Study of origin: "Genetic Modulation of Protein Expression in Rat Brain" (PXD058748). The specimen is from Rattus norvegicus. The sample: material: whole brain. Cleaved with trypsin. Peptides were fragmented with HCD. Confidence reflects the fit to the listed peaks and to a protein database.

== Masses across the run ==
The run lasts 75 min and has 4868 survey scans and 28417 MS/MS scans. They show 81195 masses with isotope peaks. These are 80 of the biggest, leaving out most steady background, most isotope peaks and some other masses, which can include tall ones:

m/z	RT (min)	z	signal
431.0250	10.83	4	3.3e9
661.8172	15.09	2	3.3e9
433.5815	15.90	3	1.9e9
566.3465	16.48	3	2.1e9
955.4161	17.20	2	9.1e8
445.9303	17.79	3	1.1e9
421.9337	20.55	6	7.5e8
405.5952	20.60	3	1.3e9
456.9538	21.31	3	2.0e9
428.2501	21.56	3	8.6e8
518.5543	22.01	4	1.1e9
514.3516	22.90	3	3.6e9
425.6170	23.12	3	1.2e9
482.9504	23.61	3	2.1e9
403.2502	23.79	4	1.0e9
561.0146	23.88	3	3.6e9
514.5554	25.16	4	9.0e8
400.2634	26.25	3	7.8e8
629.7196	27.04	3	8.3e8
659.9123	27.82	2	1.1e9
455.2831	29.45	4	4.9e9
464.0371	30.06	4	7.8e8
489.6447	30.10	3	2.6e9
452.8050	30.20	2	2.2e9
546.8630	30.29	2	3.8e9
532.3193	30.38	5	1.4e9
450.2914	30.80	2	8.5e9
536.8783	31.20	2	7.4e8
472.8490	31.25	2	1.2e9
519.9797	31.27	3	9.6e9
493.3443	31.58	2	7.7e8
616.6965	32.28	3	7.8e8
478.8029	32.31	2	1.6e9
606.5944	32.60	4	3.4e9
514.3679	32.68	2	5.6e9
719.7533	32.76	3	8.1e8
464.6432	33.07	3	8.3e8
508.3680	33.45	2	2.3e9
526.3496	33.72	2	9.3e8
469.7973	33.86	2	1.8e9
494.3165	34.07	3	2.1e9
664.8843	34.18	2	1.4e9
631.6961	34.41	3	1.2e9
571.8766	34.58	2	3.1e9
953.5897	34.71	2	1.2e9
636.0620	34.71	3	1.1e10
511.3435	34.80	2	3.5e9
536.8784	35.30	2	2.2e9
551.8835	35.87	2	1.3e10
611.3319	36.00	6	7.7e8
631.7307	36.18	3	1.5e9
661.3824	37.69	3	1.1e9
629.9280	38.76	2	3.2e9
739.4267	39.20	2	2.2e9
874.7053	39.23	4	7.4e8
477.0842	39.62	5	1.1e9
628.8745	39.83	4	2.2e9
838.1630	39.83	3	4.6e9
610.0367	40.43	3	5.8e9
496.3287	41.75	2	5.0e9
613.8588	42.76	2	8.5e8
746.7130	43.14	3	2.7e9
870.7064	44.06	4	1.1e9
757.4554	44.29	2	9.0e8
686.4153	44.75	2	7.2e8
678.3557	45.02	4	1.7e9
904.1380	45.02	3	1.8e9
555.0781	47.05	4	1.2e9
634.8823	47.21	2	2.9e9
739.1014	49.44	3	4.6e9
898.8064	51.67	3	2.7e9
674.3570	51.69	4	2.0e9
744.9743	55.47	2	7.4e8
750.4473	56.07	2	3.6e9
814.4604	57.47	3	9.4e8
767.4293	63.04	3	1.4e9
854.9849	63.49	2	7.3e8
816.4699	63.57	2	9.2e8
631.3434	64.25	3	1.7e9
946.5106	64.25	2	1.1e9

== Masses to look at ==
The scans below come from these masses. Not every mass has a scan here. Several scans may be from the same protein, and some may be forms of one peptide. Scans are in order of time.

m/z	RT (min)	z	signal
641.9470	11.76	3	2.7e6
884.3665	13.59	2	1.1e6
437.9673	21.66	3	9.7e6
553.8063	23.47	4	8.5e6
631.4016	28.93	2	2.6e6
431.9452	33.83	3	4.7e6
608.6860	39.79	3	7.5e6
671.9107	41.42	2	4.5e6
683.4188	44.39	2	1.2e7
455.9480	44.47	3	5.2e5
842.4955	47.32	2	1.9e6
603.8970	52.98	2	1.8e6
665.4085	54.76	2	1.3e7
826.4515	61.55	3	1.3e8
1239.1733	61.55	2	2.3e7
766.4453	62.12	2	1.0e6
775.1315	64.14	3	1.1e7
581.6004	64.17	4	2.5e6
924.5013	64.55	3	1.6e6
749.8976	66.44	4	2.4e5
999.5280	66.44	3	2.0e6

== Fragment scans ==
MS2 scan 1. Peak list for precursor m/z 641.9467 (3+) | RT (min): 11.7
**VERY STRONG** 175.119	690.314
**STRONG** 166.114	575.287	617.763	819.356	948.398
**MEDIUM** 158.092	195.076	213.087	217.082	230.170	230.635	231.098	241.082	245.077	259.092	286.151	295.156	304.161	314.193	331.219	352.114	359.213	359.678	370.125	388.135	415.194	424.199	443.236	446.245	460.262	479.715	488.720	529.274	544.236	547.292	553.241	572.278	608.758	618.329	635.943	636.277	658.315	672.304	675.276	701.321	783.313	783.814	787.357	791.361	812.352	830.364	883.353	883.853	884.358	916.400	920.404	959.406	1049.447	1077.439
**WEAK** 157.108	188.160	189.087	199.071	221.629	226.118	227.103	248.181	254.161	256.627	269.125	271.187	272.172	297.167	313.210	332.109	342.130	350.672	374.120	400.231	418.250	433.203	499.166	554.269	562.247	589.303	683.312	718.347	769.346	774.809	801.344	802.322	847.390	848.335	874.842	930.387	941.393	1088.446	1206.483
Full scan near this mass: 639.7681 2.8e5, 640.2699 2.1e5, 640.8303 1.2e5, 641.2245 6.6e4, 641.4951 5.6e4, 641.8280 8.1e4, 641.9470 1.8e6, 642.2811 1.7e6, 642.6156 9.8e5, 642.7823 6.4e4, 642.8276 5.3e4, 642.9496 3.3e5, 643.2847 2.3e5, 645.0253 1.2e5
Proposed peptides:
- (+229.16)-ESEDEEEEEEERR [99%]
Matched peaks: {"y1-H2O": 157.108, "y1-NH3": 158.092, "y2++": 166.114, "y1": 175.119, "internal SE-CO": 189.087, "internal SE-H2O": 199.071, "internal SE": 217.082, "y3-H2O++": 221.629, "intact tag": 230.170, "y3++": 230.635, "internal EE-CO": 231.098, "internal EE-H2O": 241.082, "internal ED": 245.077, "internal EE": 259.092, "y4-H2O++": 286.151, "y4++": 295.156, "y2-H2O": 313.210, "y2-NH3": 314.193, "y2": 331.219, "internal SED": 332.109, "y5-H2O++": 350.672, "b1": 359.213, "y5++": 359.678, "internal EEE-H2O": 370.125, "internal EDE": 374.120, "internal EEE": 388.135, "y6-H2O++": 415.194, "a2": 418.250, "y6++": 424.199, "y3-NH3": 443.236, "b2": 446.245, "y3": 460.262, "y7-H2O++": 479.715, "y7++": 488.720, "y8-H2O++": 544.236, "a3": 547.292, "y8++": 553.241, "y4-NH3": 572.278, "b3": 575.287, "y4": 589.303, "y9-H2O++": 608.758, "y9++": 617.763, "parent-H2O+++": 635.943, "parent-NH3+++": 636.277, "b4-H2O": 672.304, "y10++": 675.276, "b4": 690.314, "y5-NH3": 701.321, "y5": 718.347, "y12++": 783.313, "y12++ M+1": 783.814, "a5": 791.361, "b5-H2O": 801.344, "b5": 819.356, "y6-NH3": 830.364, "y6": 847.390, "a6": 920.404, "b6-H2O": 930.387, "b6": 948.398, "y7-NH3": 959.406, "a7": 1049.447, "b7": 1077.439, "y8-NH3": 1088.446, "b8": 1206.483}

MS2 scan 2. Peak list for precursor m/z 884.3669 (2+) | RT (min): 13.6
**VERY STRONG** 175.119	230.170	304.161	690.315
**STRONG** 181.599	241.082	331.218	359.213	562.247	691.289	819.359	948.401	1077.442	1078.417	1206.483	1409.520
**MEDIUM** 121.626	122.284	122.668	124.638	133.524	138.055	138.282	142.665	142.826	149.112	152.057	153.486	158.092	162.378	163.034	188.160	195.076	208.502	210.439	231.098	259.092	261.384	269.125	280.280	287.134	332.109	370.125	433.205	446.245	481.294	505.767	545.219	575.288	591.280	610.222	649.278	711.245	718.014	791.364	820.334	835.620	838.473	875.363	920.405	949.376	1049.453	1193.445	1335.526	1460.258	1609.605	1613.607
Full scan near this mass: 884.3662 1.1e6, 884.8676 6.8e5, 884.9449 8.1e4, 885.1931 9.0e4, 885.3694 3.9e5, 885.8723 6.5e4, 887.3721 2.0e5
Compared with scan 1, this peptide measures about 156.10 Da lighter. Shared peaks include that scan's b2, b3, b4, b5, b6, b7, b8 and y1. Shifted by that mass: that scan's y3 to 304.161 (y2 here), y4 to 433.205 (y3 here), y5 to 562.247 (y4 here), y6 to 691.289 (y5 here).
Proposed peptides:
- (+229.16)-ESEDEEEEEEER [99%]
Matched peaks: {"y1-NH3": 158.092, "y1": 175.119, "intact tag": 230.170, "internal EE-CO": 231.098, "internal EE-H2O": 241.082, "internal EE": 259.092, "y2-NH3": 287.134, "y2": 304.161, "a1": 331.218, "internal SED": 332.109, "b1": 359.213, "y3": 433.205, "b2": 446.245, "y4-NH3": 545.219, "y4": 562.247, "b3": 575.288, "b4": 690.315, "y5": 691.289, "a5": 791.364, "b5": 819.359, "y6": 820.334, "parent-H2O++": 875.363, "a6": 920.405, "b6": 948.401, "y7": 949.376, "a7": 1049.453, "b7": 1077.442, "y8": 1078.417, "y9": 1193.445, "b8": 1206.483, "b9": 1335.526, "y11": 1409.520}

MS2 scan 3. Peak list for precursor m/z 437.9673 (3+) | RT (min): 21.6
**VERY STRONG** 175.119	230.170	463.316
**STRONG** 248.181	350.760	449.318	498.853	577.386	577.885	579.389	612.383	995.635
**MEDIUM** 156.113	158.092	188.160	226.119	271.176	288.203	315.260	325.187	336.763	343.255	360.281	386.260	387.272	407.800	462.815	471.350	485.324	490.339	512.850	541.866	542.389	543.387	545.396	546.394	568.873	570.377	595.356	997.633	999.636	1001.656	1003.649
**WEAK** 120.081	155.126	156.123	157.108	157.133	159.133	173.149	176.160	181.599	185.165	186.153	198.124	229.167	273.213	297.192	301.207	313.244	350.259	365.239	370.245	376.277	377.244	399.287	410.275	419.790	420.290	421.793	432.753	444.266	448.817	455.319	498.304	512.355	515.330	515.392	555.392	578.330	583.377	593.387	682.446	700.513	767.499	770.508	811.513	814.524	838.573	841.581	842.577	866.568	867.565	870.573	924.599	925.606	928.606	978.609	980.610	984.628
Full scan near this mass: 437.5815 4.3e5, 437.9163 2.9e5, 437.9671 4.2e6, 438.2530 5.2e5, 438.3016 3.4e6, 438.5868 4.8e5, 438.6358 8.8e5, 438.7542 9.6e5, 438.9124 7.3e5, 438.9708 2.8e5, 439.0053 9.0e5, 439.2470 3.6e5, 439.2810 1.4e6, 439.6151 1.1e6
Proposed peptides:
- (+229.16)-LK(+229.16)PQVIR [99%]
Matched peaks: {"y1-H2O": 157.108, "y1-NH3": 158.092, "y1": 175.119, "intact tag": 230.170, "y2-NH3": 271.176, "y2": 288.203, "a1": 315.260, "internal PQV": 325.187, "b1": 343.255, "b2++": 350.760, "y3-NH3": 370.245, "y3": 387.272, "b3++": 399.287, "b4++": 463.316, "y6++": 485.324, "y4-NH3": 498.304, "b5++": 512.850, "y4": 515.330, "internal K(+229.16)PQ": 583.377, "y5-NH3": 595.356, "y5": 612.383, "internal K(+229.16)PQV": 682.446, "b2": 700.513}

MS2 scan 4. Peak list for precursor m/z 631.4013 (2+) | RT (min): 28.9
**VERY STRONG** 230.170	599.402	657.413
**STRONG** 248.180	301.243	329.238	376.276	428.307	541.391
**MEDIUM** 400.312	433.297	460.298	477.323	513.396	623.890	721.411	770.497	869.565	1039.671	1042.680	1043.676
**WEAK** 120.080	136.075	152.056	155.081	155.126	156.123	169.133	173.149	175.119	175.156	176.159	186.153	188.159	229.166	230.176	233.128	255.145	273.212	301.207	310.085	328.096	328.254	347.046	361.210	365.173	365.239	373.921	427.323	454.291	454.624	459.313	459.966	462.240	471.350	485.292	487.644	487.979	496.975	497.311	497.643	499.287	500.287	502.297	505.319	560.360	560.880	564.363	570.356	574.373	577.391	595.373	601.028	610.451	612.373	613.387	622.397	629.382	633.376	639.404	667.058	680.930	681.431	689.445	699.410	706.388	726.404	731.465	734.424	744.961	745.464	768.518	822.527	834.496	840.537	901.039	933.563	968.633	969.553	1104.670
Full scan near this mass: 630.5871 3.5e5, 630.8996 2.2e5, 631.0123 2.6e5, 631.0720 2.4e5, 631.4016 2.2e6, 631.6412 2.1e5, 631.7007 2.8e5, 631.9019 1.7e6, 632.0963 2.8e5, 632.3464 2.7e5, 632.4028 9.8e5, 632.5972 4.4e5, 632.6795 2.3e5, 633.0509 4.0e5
Proposed peptides:
- (+229.16)-VVLPM(+15.99)TK(+229.16) [99%]
Matched peaks: {"intact tag": 230.170, "a1": 301.243, "b1": 329.238, "y4++": 361.210, "y1": 376.276, "a2": 400.312, "b2": 428.307, "y2-H2O": 459.313, "y2-NH3": 460.298, "y2": 477.323, "a3": 513.396, "b3": 541.391, "y3-CH4SO": 560.360, "parent-CH4SO++": 599.402, "parent-H2O++": 622.397, "y4-CH4SO": 657.413, "y4": 721.411, "y5-CH4SO": 770.497, "b6-CH4SO": 822.527, "y5": 834.496, "y6-CH4SO": 869.565, "y6": 933.563}

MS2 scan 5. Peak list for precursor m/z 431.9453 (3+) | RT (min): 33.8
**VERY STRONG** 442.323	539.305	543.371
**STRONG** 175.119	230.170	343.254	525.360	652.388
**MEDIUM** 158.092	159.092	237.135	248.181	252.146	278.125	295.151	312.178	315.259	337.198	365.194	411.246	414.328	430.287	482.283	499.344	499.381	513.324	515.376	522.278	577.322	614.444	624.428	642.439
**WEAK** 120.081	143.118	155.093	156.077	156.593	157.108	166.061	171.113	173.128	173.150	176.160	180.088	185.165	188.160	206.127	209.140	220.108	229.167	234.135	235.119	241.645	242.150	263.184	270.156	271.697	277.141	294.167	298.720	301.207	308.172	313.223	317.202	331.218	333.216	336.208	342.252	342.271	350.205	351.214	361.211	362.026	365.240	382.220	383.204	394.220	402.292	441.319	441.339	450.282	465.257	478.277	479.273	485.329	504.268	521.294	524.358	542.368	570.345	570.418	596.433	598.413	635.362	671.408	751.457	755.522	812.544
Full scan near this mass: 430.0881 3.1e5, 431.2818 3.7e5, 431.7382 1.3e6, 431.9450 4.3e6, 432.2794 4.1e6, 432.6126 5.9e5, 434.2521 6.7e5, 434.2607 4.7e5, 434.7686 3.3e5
Proposed peptides:
- (+229.16)-IVTVLGAVHR [99%]
Matched peaks: {"internal LG-CO": 143.118, "y2++": 156.593, "y1-H2O": 157.108, "y1-NH3": 158.092, "internal LG": 171.113, "y1": 175.119, "y3++": 206.127, "internal VH-CO": 209.140, "intact tag": 230.170, "internal VH": 237.135, "y4++": 241.645, "internal LGA": 242.150, "y5++": 270.156, "y2-H2O": 294.167, "y2-NH3": 295.151, "internal AVH": 308.172, "y2": 312.178, "a1": 315.259, "b1": 343.254, "internal GAVH": 365.194, "y3-NH3": 394.220, "y3": 411.246, "a2": 414.328, "b2": 442.323, "y4-NH3": 465.257, "y4": 482.283, "a3": 515.376, "y5-NH3": 522.278, "b3-H2O": 525.360, "y5": 539.305, "b3": 543.371, "a4": 614.444, "b4-H2O": 624.428, "y6-NH3": 635.362, "b4": 642.439, "y6": 652.388, "y7": 751.457, "b5": 755.522, "b6": 812.544}

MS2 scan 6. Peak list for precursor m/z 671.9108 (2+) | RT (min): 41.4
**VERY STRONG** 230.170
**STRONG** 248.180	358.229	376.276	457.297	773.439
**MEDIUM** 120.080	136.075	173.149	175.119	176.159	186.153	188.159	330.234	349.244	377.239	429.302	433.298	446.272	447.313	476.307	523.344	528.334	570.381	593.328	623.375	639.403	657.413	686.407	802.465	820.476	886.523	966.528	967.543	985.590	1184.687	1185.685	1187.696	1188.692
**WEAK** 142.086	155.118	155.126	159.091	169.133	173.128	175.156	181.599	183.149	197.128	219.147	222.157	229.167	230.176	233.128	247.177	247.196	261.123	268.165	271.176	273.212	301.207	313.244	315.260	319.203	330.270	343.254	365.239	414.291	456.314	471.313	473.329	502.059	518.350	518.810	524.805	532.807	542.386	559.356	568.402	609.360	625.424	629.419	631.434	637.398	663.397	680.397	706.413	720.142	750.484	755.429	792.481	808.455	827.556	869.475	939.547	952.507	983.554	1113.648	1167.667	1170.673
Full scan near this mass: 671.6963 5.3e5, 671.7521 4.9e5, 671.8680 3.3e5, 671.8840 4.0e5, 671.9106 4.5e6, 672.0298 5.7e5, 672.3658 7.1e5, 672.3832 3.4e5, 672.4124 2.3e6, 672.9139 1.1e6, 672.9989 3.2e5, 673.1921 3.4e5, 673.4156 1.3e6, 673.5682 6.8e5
Proposed peptides:
- (+229.16)-QVLSYFK(+229.16) [99%]
Matched peaks: {"Imm-F": 120.080, "Imm-Y": 136.075, "intact tag": 230.170, "a1": 330.234, "b1": 358.229, "y1": 376.276, "a2": 429.302, "b2": 457.297, "y2": 523.344, "a3": 542.386, "b3": 570.381, "a4": 629.419, "b4-H2O": 639.403, "b4": 657.413, "parent-NH3++": 663.397, "y3": 686.407, "y4-H2O": 755.429, "y4": 773.439, "a5": 792.481, "b5-H2O": 802.465, "b5": 820.476, "y5": 886.523, "a6": 939.547, "b6": 967.543, "y6": 985.590}

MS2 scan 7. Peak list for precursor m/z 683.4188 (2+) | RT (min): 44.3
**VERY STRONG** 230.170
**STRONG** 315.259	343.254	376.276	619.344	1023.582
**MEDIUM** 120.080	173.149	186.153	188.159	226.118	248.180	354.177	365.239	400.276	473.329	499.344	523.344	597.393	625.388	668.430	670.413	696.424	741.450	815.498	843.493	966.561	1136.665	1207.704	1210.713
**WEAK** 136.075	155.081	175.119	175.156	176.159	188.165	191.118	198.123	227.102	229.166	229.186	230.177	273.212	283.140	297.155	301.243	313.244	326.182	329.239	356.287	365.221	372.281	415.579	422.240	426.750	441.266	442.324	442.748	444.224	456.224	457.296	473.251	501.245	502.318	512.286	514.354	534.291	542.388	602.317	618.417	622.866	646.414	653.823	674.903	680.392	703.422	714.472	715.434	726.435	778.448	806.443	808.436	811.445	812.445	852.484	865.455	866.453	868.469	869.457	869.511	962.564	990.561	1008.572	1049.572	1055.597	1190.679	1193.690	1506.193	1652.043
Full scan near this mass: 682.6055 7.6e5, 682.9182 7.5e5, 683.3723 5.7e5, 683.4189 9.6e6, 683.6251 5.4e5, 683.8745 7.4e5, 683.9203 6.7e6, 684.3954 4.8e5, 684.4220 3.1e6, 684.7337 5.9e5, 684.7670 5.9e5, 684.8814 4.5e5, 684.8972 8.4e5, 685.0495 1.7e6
Proposed peptides:
- (+229.16)-LGPQAFFK(+229.16) [99%]
Matched peaks: {"Imm-F": 120.080, "internal GP": 155.081, "internal PQ-CO": 198.123, "internal PQ": 226.118, "intact tag": 230.170, "internal GPQ": 283.140, "internal PQA": 297.155, "a1": 315.259, "b1": 343.254, "internal GPQA": 354.177, "a2": 372.281, "y1": 376.276, "b2": 400.276, "internal PQAF": 444.224, "y2": 523.344, "a4": 597.393, "b4": 625.388, "a5": 668.430, "y3": 670.413, "parent-NH3++": 674.903, "b5": 696.424, "y4": 741.450, "a6": 815.498, "b6": 843.493, "y5-NH3": 852.484, "y5": 869.511, "a7": 962.564, "y6": 966.561, "b7": 990.561, "y7": 1023.582}

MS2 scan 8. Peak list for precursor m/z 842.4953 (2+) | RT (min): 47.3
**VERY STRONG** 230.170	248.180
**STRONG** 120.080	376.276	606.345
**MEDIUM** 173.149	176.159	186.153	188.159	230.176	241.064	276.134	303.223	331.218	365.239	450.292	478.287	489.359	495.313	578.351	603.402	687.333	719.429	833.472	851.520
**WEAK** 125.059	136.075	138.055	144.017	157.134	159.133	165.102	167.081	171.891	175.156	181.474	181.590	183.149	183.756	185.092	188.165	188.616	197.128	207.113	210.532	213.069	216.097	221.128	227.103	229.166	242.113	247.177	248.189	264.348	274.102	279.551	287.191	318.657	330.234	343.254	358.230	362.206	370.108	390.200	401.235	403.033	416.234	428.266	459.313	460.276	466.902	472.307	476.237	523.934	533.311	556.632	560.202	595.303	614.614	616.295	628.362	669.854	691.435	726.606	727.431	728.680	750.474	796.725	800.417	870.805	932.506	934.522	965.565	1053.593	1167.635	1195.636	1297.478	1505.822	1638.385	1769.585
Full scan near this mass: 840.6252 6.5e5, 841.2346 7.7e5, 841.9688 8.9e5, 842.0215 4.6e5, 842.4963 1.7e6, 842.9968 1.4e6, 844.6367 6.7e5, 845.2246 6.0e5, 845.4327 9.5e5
Proposed peptides:
- (+229.16)-TFQINTFNLK(+229.16) [99%]
Matched peaks: {"Imm-F": 120.080, "intact tag": 230.170, "a1": 303.223, "b1": 331.218, "y1": 376.276, "a2": 450.292, "b2-H2O": 460.276, "b2": 478.287, "y2": 489.359, "a3": 578.351, "y3": 603.402, "b3": 606.345, "a4": 691.435, "b4": 719.429, "y4": 750.474, "b5": 833.472, "y5": 851.520, "b6": 934.522, "y6": 965.565, "a8": 1167.635, "b8": 1195.636}

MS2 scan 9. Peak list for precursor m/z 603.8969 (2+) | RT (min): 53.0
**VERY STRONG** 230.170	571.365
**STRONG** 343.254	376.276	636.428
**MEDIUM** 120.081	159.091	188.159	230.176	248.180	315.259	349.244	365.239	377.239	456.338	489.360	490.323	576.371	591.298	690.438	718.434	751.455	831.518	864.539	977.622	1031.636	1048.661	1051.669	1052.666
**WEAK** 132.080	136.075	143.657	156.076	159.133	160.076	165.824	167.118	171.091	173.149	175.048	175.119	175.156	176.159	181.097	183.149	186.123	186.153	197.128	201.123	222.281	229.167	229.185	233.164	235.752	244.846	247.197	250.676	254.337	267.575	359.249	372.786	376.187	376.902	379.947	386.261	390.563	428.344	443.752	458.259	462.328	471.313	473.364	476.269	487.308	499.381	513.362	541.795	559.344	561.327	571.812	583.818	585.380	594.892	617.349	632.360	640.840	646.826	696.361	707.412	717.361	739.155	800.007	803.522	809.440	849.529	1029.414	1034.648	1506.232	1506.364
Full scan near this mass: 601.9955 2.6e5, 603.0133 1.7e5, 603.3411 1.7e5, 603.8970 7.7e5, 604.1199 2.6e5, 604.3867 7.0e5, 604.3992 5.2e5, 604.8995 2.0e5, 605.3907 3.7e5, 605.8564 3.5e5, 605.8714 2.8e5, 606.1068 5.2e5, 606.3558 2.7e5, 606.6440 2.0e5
Proposed peptides: no confident match

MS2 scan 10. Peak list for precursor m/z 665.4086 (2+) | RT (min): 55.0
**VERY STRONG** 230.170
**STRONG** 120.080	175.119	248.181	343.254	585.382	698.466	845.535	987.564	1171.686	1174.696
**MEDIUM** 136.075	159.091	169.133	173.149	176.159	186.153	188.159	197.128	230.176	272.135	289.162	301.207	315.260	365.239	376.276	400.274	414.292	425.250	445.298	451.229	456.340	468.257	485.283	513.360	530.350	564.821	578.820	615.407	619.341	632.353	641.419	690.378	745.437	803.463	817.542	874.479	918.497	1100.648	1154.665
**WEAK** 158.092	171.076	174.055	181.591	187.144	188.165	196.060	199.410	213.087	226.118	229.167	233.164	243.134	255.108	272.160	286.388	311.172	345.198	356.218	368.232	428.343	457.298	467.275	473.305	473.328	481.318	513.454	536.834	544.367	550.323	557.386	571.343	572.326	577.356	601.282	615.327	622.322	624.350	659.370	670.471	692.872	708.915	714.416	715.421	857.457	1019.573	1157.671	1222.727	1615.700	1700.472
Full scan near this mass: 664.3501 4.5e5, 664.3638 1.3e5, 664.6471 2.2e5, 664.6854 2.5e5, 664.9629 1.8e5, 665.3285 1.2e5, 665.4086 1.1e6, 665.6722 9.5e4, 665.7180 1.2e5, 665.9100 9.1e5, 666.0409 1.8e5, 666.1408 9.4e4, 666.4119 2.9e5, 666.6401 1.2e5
Proposed peptides:
- (+229.16)-LLELFPVNR [99%]
Matched peaks: {"Imm-F": 120.080, "y1-NH3": 158.092, "internal PV-CO": 169.133, "y1": 175.119, "internal PV": 197.128, "intact tag": 230.170, "internal LE": 243.134, "y2-NH3": 272.135, "y2": 289.162, "internal PVN": 311.172, "a1": 315.260, "b1": 343.254, "internal LEL": 356.218, "a2": 428.343, "b2": 456.340, "y4-H2O": 467.275, "y4-NH3": 468.257, "y4": 485.283, "a3": 557.386, "b3": 585.382, "y5-NH3": 615.327, "y5": 632.353, "a4": 670.471, "b4": 698.466, "y6": 745.437, "a5": 817.542, "b5": 845.535, "y7-NH3": 857.457, "y7": 874.479, "y8": 987.564}

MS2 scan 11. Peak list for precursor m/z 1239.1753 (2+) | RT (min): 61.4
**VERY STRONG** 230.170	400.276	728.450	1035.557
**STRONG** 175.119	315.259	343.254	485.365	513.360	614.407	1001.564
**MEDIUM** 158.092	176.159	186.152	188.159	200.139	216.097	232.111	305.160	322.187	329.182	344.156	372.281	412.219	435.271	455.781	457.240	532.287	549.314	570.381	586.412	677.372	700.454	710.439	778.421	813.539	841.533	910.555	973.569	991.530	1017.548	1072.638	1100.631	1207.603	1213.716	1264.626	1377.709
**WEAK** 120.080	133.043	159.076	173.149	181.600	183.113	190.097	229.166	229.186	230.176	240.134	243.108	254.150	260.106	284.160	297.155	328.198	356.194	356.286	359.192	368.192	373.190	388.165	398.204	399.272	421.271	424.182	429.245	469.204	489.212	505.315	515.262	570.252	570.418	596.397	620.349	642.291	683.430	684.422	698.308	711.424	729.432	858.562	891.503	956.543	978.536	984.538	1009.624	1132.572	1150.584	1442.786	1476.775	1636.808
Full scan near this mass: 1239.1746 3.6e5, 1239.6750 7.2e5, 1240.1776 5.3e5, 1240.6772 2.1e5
Proposed peptides:
- (+229.16)-LGITNLC(+57.02)VIGGDGSLTGANLFR [99%]
Matched peaks: {"Imm-F": 120.080, "Imm-C(cam)": 133.043, "y1-NH3": 158.092, "internal TG": 159.076, "y1": 175.119, "internal TN": 216.097, "intact tag": 230.170, "internal C(+57.02)V-CO": 232.111, "internal GAN": 243.108, "internal C(+57.02)V": 260.106, "y2-NH3": 305.160, "a1": 315.259, "y2": 322.187, "internal ITN": 329.182, "b1": 343.254, "internal TGAN": 344.156, "internal GANL": 356.194, "internal GSLT": 359.192, "a2": 372.281, "internal LC(+57.02)V": 373.190, "internal NLC(+57.02)": 388.165, "b2": 400.276, "y3": 435.271, "a3": 485.365, "internal TNLC(+57.02)": 489.212, "b3": 513.360, "y4-NH3": 532.287, "y4": 549.314, "a4": 586.412, "b4-H2O": 596.397, "b4": 614.407, "y5": 620.349, "y6": 677.372, "a5": 700.454, "b5-H2O": 710.439, "b5-NH3": 711.424, "b5": 728.450, "y7": 778.421, "a6": 813.539, "b6": 841.533, "y8": 891.503, "a7": 973.569, "y9": 978.536, "b7-NH3": 984.538, "b7": 1001.564, "y10-H2O": 1017.548, "y10": 1035.557, "a8": 1072.638, "b8": 1100.631, "y11-H2O": 1132.572, "y11": 1150.584, "y12": 1207.603, "b9": 1213.716, "y13": 1264.626, "y14": 1377.709, "b12": 1442.786, "y15": 1476.775, "y16": 1636.808}

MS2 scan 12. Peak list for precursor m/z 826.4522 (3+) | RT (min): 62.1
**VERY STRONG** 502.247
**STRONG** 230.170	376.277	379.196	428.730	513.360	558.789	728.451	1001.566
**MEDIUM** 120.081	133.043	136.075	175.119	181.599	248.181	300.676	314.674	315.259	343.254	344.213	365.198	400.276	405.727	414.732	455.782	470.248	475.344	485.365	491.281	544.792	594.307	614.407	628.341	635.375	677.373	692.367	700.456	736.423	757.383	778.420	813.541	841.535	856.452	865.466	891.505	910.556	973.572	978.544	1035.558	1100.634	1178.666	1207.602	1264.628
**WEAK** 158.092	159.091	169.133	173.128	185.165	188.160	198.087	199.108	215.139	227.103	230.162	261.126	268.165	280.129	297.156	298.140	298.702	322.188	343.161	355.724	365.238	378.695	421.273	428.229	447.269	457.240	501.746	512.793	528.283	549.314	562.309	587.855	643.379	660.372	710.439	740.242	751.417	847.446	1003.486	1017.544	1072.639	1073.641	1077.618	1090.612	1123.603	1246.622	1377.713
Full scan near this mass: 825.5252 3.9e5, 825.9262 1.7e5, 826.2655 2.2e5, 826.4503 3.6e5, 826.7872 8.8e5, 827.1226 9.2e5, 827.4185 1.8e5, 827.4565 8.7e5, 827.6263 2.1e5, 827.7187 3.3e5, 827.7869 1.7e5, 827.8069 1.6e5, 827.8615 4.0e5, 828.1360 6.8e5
The same neutral mass as scan 11, in a different charge state. Shared peaks include that scan's y6, y7, y8, y9, y10, y12, y13 and y14.
Proposed peptides:
- (+229.16)-LGITNLC(+57.02)VIGGDGSLTGANLFR [99%]
Matched peaks: {"Imm-F": 120.081, "Imm-C(cam)": 133.043, "y1-NH3": 158.092, "y1": 175.119, "intact tag": 230.170, "a1": 315.259, "y2": 322.188, "internal IGGD": 343.161, "b1": 343.254, "b2": 400.276, "a3": 485.365, "b3": 513.360, "y4": 549.314, "b4": 614.407, "y6": 677.373, "a5": 700.456, "b5-H2O": 710.439, "b5": 728.451, "y7": 778.420, "a6": 813.541, "b6": 841.535, "y8": 891.505, "a7": 973.572, "y9": 978.544, "b7": 1001.566, "y10-H2O": 1017.544, "y10": 1035.558, "a8": 1072.639, "a8 M+1": 1073.641, "b8": 1100.634, "y12": 1207.602, "y13-H2O": 1246.622, "y13": 1264.628, "y14": 1377.713}

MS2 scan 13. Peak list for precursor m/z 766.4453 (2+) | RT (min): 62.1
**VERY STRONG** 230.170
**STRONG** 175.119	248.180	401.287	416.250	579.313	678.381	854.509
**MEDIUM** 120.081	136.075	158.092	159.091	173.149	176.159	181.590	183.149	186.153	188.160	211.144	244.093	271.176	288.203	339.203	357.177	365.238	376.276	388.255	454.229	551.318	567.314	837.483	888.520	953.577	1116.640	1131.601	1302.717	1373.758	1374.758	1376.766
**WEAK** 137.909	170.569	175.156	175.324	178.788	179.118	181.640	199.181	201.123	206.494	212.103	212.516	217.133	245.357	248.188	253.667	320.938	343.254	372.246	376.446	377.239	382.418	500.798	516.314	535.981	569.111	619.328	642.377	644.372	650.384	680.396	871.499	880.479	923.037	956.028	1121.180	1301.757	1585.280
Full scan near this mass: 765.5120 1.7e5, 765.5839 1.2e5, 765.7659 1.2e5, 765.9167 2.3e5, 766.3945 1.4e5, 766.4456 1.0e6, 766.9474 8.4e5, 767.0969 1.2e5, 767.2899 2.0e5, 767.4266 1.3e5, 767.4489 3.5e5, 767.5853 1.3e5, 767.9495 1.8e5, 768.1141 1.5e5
Proposed peptides:
- (+229.16)-WYVPIQDLLR [99%]
Matched peaks: {"Imm-Y": 136.075, "y1-NH3": 158.092, "Imm-W": 159.091, "y1": 175.119, "internal PI-CO": 183.149, "internal PI": 211.144, "intact tag": 230.170, "internal QD": 244.093, "y2-NH3": 271.176, "y2": 288.203, "internal PIQ": 339.203, "internal IQD": 357.177, "a1": 388.255, "y3": 401.287, "b1": 416.250, "internal PIQD": 454.229, "y4": 516.314, "a2": 551.318, "internal PIQDL": 567.314, "b2": 579.313, "y5": 644.372, "a3": 650.384, "b3": 678.381, "internal PIQDLL": 680.396, "y7-NH3": 837.483, "y7": 854.509, "b5": 888.520, "y8": 953.577, "y9": 1116.640, "b7": 1131.601}

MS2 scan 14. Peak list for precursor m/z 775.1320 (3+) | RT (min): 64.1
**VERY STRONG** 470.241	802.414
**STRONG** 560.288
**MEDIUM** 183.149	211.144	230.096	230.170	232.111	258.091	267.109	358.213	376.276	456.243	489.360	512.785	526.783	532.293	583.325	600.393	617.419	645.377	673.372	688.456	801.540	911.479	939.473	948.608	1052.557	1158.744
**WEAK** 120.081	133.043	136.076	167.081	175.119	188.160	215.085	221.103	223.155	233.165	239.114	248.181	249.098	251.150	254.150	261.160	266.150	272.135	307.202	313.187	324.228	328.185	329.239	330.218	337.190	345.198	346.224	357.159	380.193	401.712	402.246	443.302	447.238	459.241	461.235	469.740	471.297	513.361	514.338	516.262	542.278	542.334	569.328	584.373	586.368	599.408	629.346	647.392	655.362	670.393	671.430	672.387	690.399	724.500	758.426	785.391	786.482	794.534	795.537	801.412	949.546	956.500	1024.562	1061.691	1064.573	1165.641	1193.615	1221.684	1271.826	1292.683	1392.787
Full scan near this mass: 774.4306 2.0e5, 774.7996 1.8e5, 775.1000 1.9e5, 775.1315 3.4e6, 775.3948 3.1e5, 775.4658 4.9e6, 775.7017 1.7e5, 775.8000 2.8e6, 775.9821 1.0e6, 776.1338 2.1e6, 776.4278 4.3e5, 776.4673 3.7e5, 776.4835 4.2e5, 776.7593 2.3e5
Proposed peptides:
- (+229.16)-DNTIEHLLPLFLAQLK(+229.16) [99%]
Matched peaks: {"Imm-F": 120.081, "internal LP-CO": 183.149, "internal LP": 211.144, "internal HL-CO": 223.155, "intact tag": 230.170, "internal LF-CO": 233.165, "internal EH-CO": 239.114, "internal EH-H2O": 249.098, "internal HL": 251.150, "internal LF": 261.160, "internal EH": 267.109, "internal LAQ": 313.187, "internal LLP": 324.228, "b1": 345.198, "internal PLF": 358.213, "y1": 376.276, "internal IEH": 380.193, "b2": 459.241, "b6-H2O++": 461.235, "b6++": 470.241, "internal LPLF": 471.297, "y2": 489.360, "b7++": 526.783, "a3": 532.293, "b3-H2O": 542.278, "internal PLFLA": 542.334, "b3": 560.288, "b8++": 583.325, "y3-H2O": 599.408, "y3-NH3": 600.393, "y3": 617.419, "a4": 645.377, "b4-H2O": 655.362, "internal PLFLAQ": 670.393, "y4-NH3": 671.430, "b4": 673.372, "y4": 688.456, "b5-NH3": 785.391, "y5": 801.540, "b5": 802.414, "a6": 911.479, "b6": 939.473, "y6": 948.608, "a7": 1024.562, "b7": 1052.557, "y7": 1061.691, "y8": 1158.744, "b8": 1165.641, "y9": 1271.826}

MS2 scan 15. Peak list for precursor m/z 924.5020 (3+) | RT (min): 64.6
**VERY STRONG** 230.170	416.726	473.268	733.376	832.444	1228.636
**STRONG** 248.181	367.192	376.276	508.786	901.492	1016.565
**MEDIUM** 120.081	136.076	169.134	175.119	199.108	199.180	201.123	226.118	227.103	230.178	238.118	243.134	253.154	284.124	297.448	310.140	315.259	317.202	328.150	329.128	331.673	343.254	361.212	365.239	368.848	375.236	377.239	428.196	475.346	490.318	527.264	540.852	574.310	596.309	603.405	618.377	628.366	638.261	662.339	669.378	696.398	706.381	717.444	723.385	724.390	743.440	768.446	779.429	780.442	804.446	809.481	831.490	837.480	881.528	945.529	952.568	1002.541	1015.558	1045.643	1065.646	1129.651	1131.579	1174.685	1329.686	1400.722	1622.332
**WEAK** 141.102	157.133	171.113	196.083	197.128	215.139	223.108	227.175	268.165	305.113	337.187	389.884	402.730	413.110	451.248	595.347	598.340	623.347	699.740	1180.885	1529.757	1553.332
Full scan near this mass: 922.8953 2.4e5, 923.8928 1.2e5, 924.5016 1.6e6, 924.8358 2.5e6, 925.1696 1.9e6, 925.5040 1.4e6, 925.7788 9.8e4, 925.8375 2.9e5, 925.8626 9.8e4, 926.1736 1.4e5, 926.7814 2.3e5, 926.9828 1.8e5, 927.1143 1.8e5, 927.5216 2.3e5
Proposed peptides:
- (+229.16)-M(+15.99)GVEAVLALLEATPETPAC(+57.02)VVSLR [99%]
Matched peaks: {"y1": 175.119, "intact tag": 230.170, "internal TPE-H2O": 310.140, "internal TPE": 328.150, "internal PAC(+57.02)": 329.128, "y3": 375.236, "internal PAC(+57.02)V": 428.196, "y8++": 451.248, "internal PAC(+57.02)VV": 527.264, "b4-CH4SO": 598.340, "b4": 662.339, "b5-CH4SO": 669.378, "b5": 733.376, "b6-CH4SO": 768.446, "y7": 804.446, "b6": 832.444, "b7-CH4SO": 881.528, "y8": 901.492, "b7": 945.529, "b8-CH4SO": 952.568, "y9": 1002.541, "b8": 1016.565, "b9-CH4SO": 1065.646, "b9": 1129.651, "y10": 1131.579, "y11": 1228.636, "y12": 1329.686, "y13": 1400.722, "y14": 1529.757}

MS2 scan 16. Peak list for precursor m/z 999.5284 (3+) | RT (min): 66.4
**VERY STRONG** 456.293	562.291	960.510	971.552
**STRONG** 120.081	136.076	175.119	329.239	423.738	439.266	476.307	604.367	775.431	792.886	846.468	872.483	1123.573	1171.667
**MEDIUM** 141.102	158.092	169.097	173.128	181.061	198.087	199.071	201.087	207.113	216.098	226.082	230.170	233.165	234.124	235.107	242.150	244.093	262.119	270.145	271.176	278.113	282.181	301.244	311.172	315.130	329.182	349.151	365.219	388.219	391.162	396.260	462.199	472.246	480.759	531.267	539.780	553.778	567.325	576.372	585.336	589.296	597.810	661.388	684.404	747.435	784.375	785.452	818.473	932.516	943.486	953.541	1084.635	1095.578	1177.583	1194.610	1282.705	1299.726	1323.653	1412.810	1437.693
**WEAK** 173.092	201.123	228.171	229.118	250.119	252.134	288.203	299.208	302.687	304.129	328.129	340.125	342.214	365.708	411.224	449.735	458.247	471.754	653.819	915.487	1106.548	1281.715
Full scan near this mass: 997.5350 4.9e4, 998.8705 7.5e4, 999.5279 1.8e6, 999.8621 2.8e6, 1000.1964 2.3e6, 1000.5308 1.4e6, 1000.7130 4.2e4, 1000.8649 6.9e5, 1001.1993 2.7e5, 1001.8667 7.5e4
Proposed peptides:
- (+229.16)-VFQGNANYAENFIQSIVSTVEPALR [99%]
Matched peaks: {"Imm-F": 120.081, "Imm-Y": 136.076, "internal PA-CO": 141.102, "y1-NH3": 158.092, "internal PA": 169.097, "internal AE-CO": 173.092, "internal SI-CO": 173.128, "y1": 175.119, "internal QS-H2O": 198.087, "internal AE": 201.087, "internal SI": 201.123, "internal YA-CO": 207.113, "internal QS": 216.098, "internal EN-H2O": 226.082, "internal VE": 229.118, "intact tag": 230.170, "internal NF-CO": 234.124, "internal YA": 235.107, "internal IQ": 242.150, "internal EN": 244.093, "internal NY-CO": 250.119, "internal NF": 262.119, "y2-NH3": 271.176, "internal NY": 278.113, "internal PAL": 282.181, "y2": 288.203, "a1": 301.244, "internal IQS-H2O": 311.172, "internal AEN": 315.130, "internal IQS": 329.182, "b1": 329.239, "y3-NH3": 342.214, "internal ANY": 349.151, "internal ENF": 391.162, "internal EPAL": 411.224, "y4-NH3": 439.266, "y4": 456.293, "internal AENF": 462.199, "b2": 476.307, "y5-H2O": 567.325, "a3": 576.372, "y5": 585.336, "b3": 604.367, "b4": 661.388, "y6": 684.404, "a5": 747.435, "b5": 775.431, "y7": 785.452, "a6": 818.473, "b6": 846.468, "y8": 872.483, "a7": 932.516, "b7-NH3": 943.486, "y9-H2O": 953.541, "b7": 960.510, "y9": 971.552, "y10": 1084.635, "a8": 1095.578, "b8-NH3": 1106.548, "b8": 1123.573, "y11": 1171.667, "b9-NH3": 1177.583, "b9": 1194.610, "y12-H2O": 1281.715, "y12-NH3": 1282.705, "y12": 1299.726, "b10": 1323.653, "y13": 1412.810, "b11": 1437.693}

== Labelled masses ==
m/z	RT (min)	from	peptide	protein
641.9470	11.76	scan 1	(+229.16)-ESEDEEEEEEERR	Tmem132e
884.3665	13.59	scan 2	(+229.16)-ESEDEEEEEEER	Tmem132e
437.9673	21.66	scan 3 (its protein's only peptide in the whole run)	(+229.16)-LK(+229.16)PQVIR	Rhbdf1 (rests on one peptide)
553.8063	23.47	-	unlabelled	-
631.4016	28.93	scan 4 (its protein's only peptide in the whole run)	(+229.16)-VVLPM(+15.99)TK(+229.16)	Ranbp6 (rests on one peptide)
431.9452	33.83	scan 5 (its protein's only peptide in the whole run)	(+229.16)-IVTVLGAVHR	Pafah2 (rests on one peptide)
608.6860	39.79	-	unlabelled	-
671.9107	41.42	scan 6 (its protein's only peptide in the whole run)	(+229.16)-QVLSYFK(+229.16)	Esam (rests on one peptide)
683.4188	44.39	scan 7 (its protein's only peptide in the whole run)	(+229.16)-LGPQAFFK(+229.16)	Slc25a10 (rests on one peptide)
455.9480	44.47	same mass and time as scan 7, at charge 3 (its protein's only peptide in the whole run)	(+229.16)-LGPQAFFK(+229.16)	Slc25a10 (rests on one peptide)
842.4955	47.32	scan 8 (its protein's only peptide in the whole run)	(+229.16)-TFQINTFNLK(+229.16)	Lamp2 (rests on one peptide)
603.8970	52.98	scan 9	unlabelled	-
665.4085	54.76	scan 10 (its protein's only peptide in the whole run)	(+229.16)-LLELFPVNR	Bzw2 (rests on one peptide)
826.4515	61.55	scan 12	(+229.16)-LGITNLC(+57.02)VIGGDGSLTGANLFR	Pfkp
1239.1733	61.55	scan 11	(+229.16)-LGITNLC(+57.02)VIGGDGSLTGANLFR	Pfkp
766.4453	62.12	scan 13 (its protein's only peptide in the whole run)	(+229.16)-WYVPIQDLLR	Gpld1 (rests on one peptide)
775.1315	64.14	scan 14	(+229.16)-DNTIEHLLPLFLAQLK(+229.16)	Ppp2r1a
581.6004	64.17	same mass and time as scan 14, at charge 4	(+229.16)-DNTIEHLLPLFLAQLK(+229.16)	Ppp2r1a
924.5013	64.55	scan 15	(+229.16)-M(+15.99)GVEAVLALLEATPETPAC(+57.02)VVSLR	Pfkp
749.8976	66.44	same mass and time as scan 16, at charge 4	(+229.16)-VFQGNANYAENFIQSIVSTVEPALR	Pgm1
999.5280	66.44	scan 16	(+229.16)-VFQGNANYAENFIQSIVSTVEPALR	Pgm1

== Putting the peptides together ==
- Scans 1 and 2: 2 peptides of Transmembrane protein 132E (Tmem132e, A0A096MJF9). These scans cover residues 567-579 of its 1073 residues.
- Scans 11, 12 and 15: 2 peptides of ATP-dependent 6-phosphofructokinase, platelet type (Pfkp, P47860). These scans cover residues 117-138 and 325-348 of its 788 residues.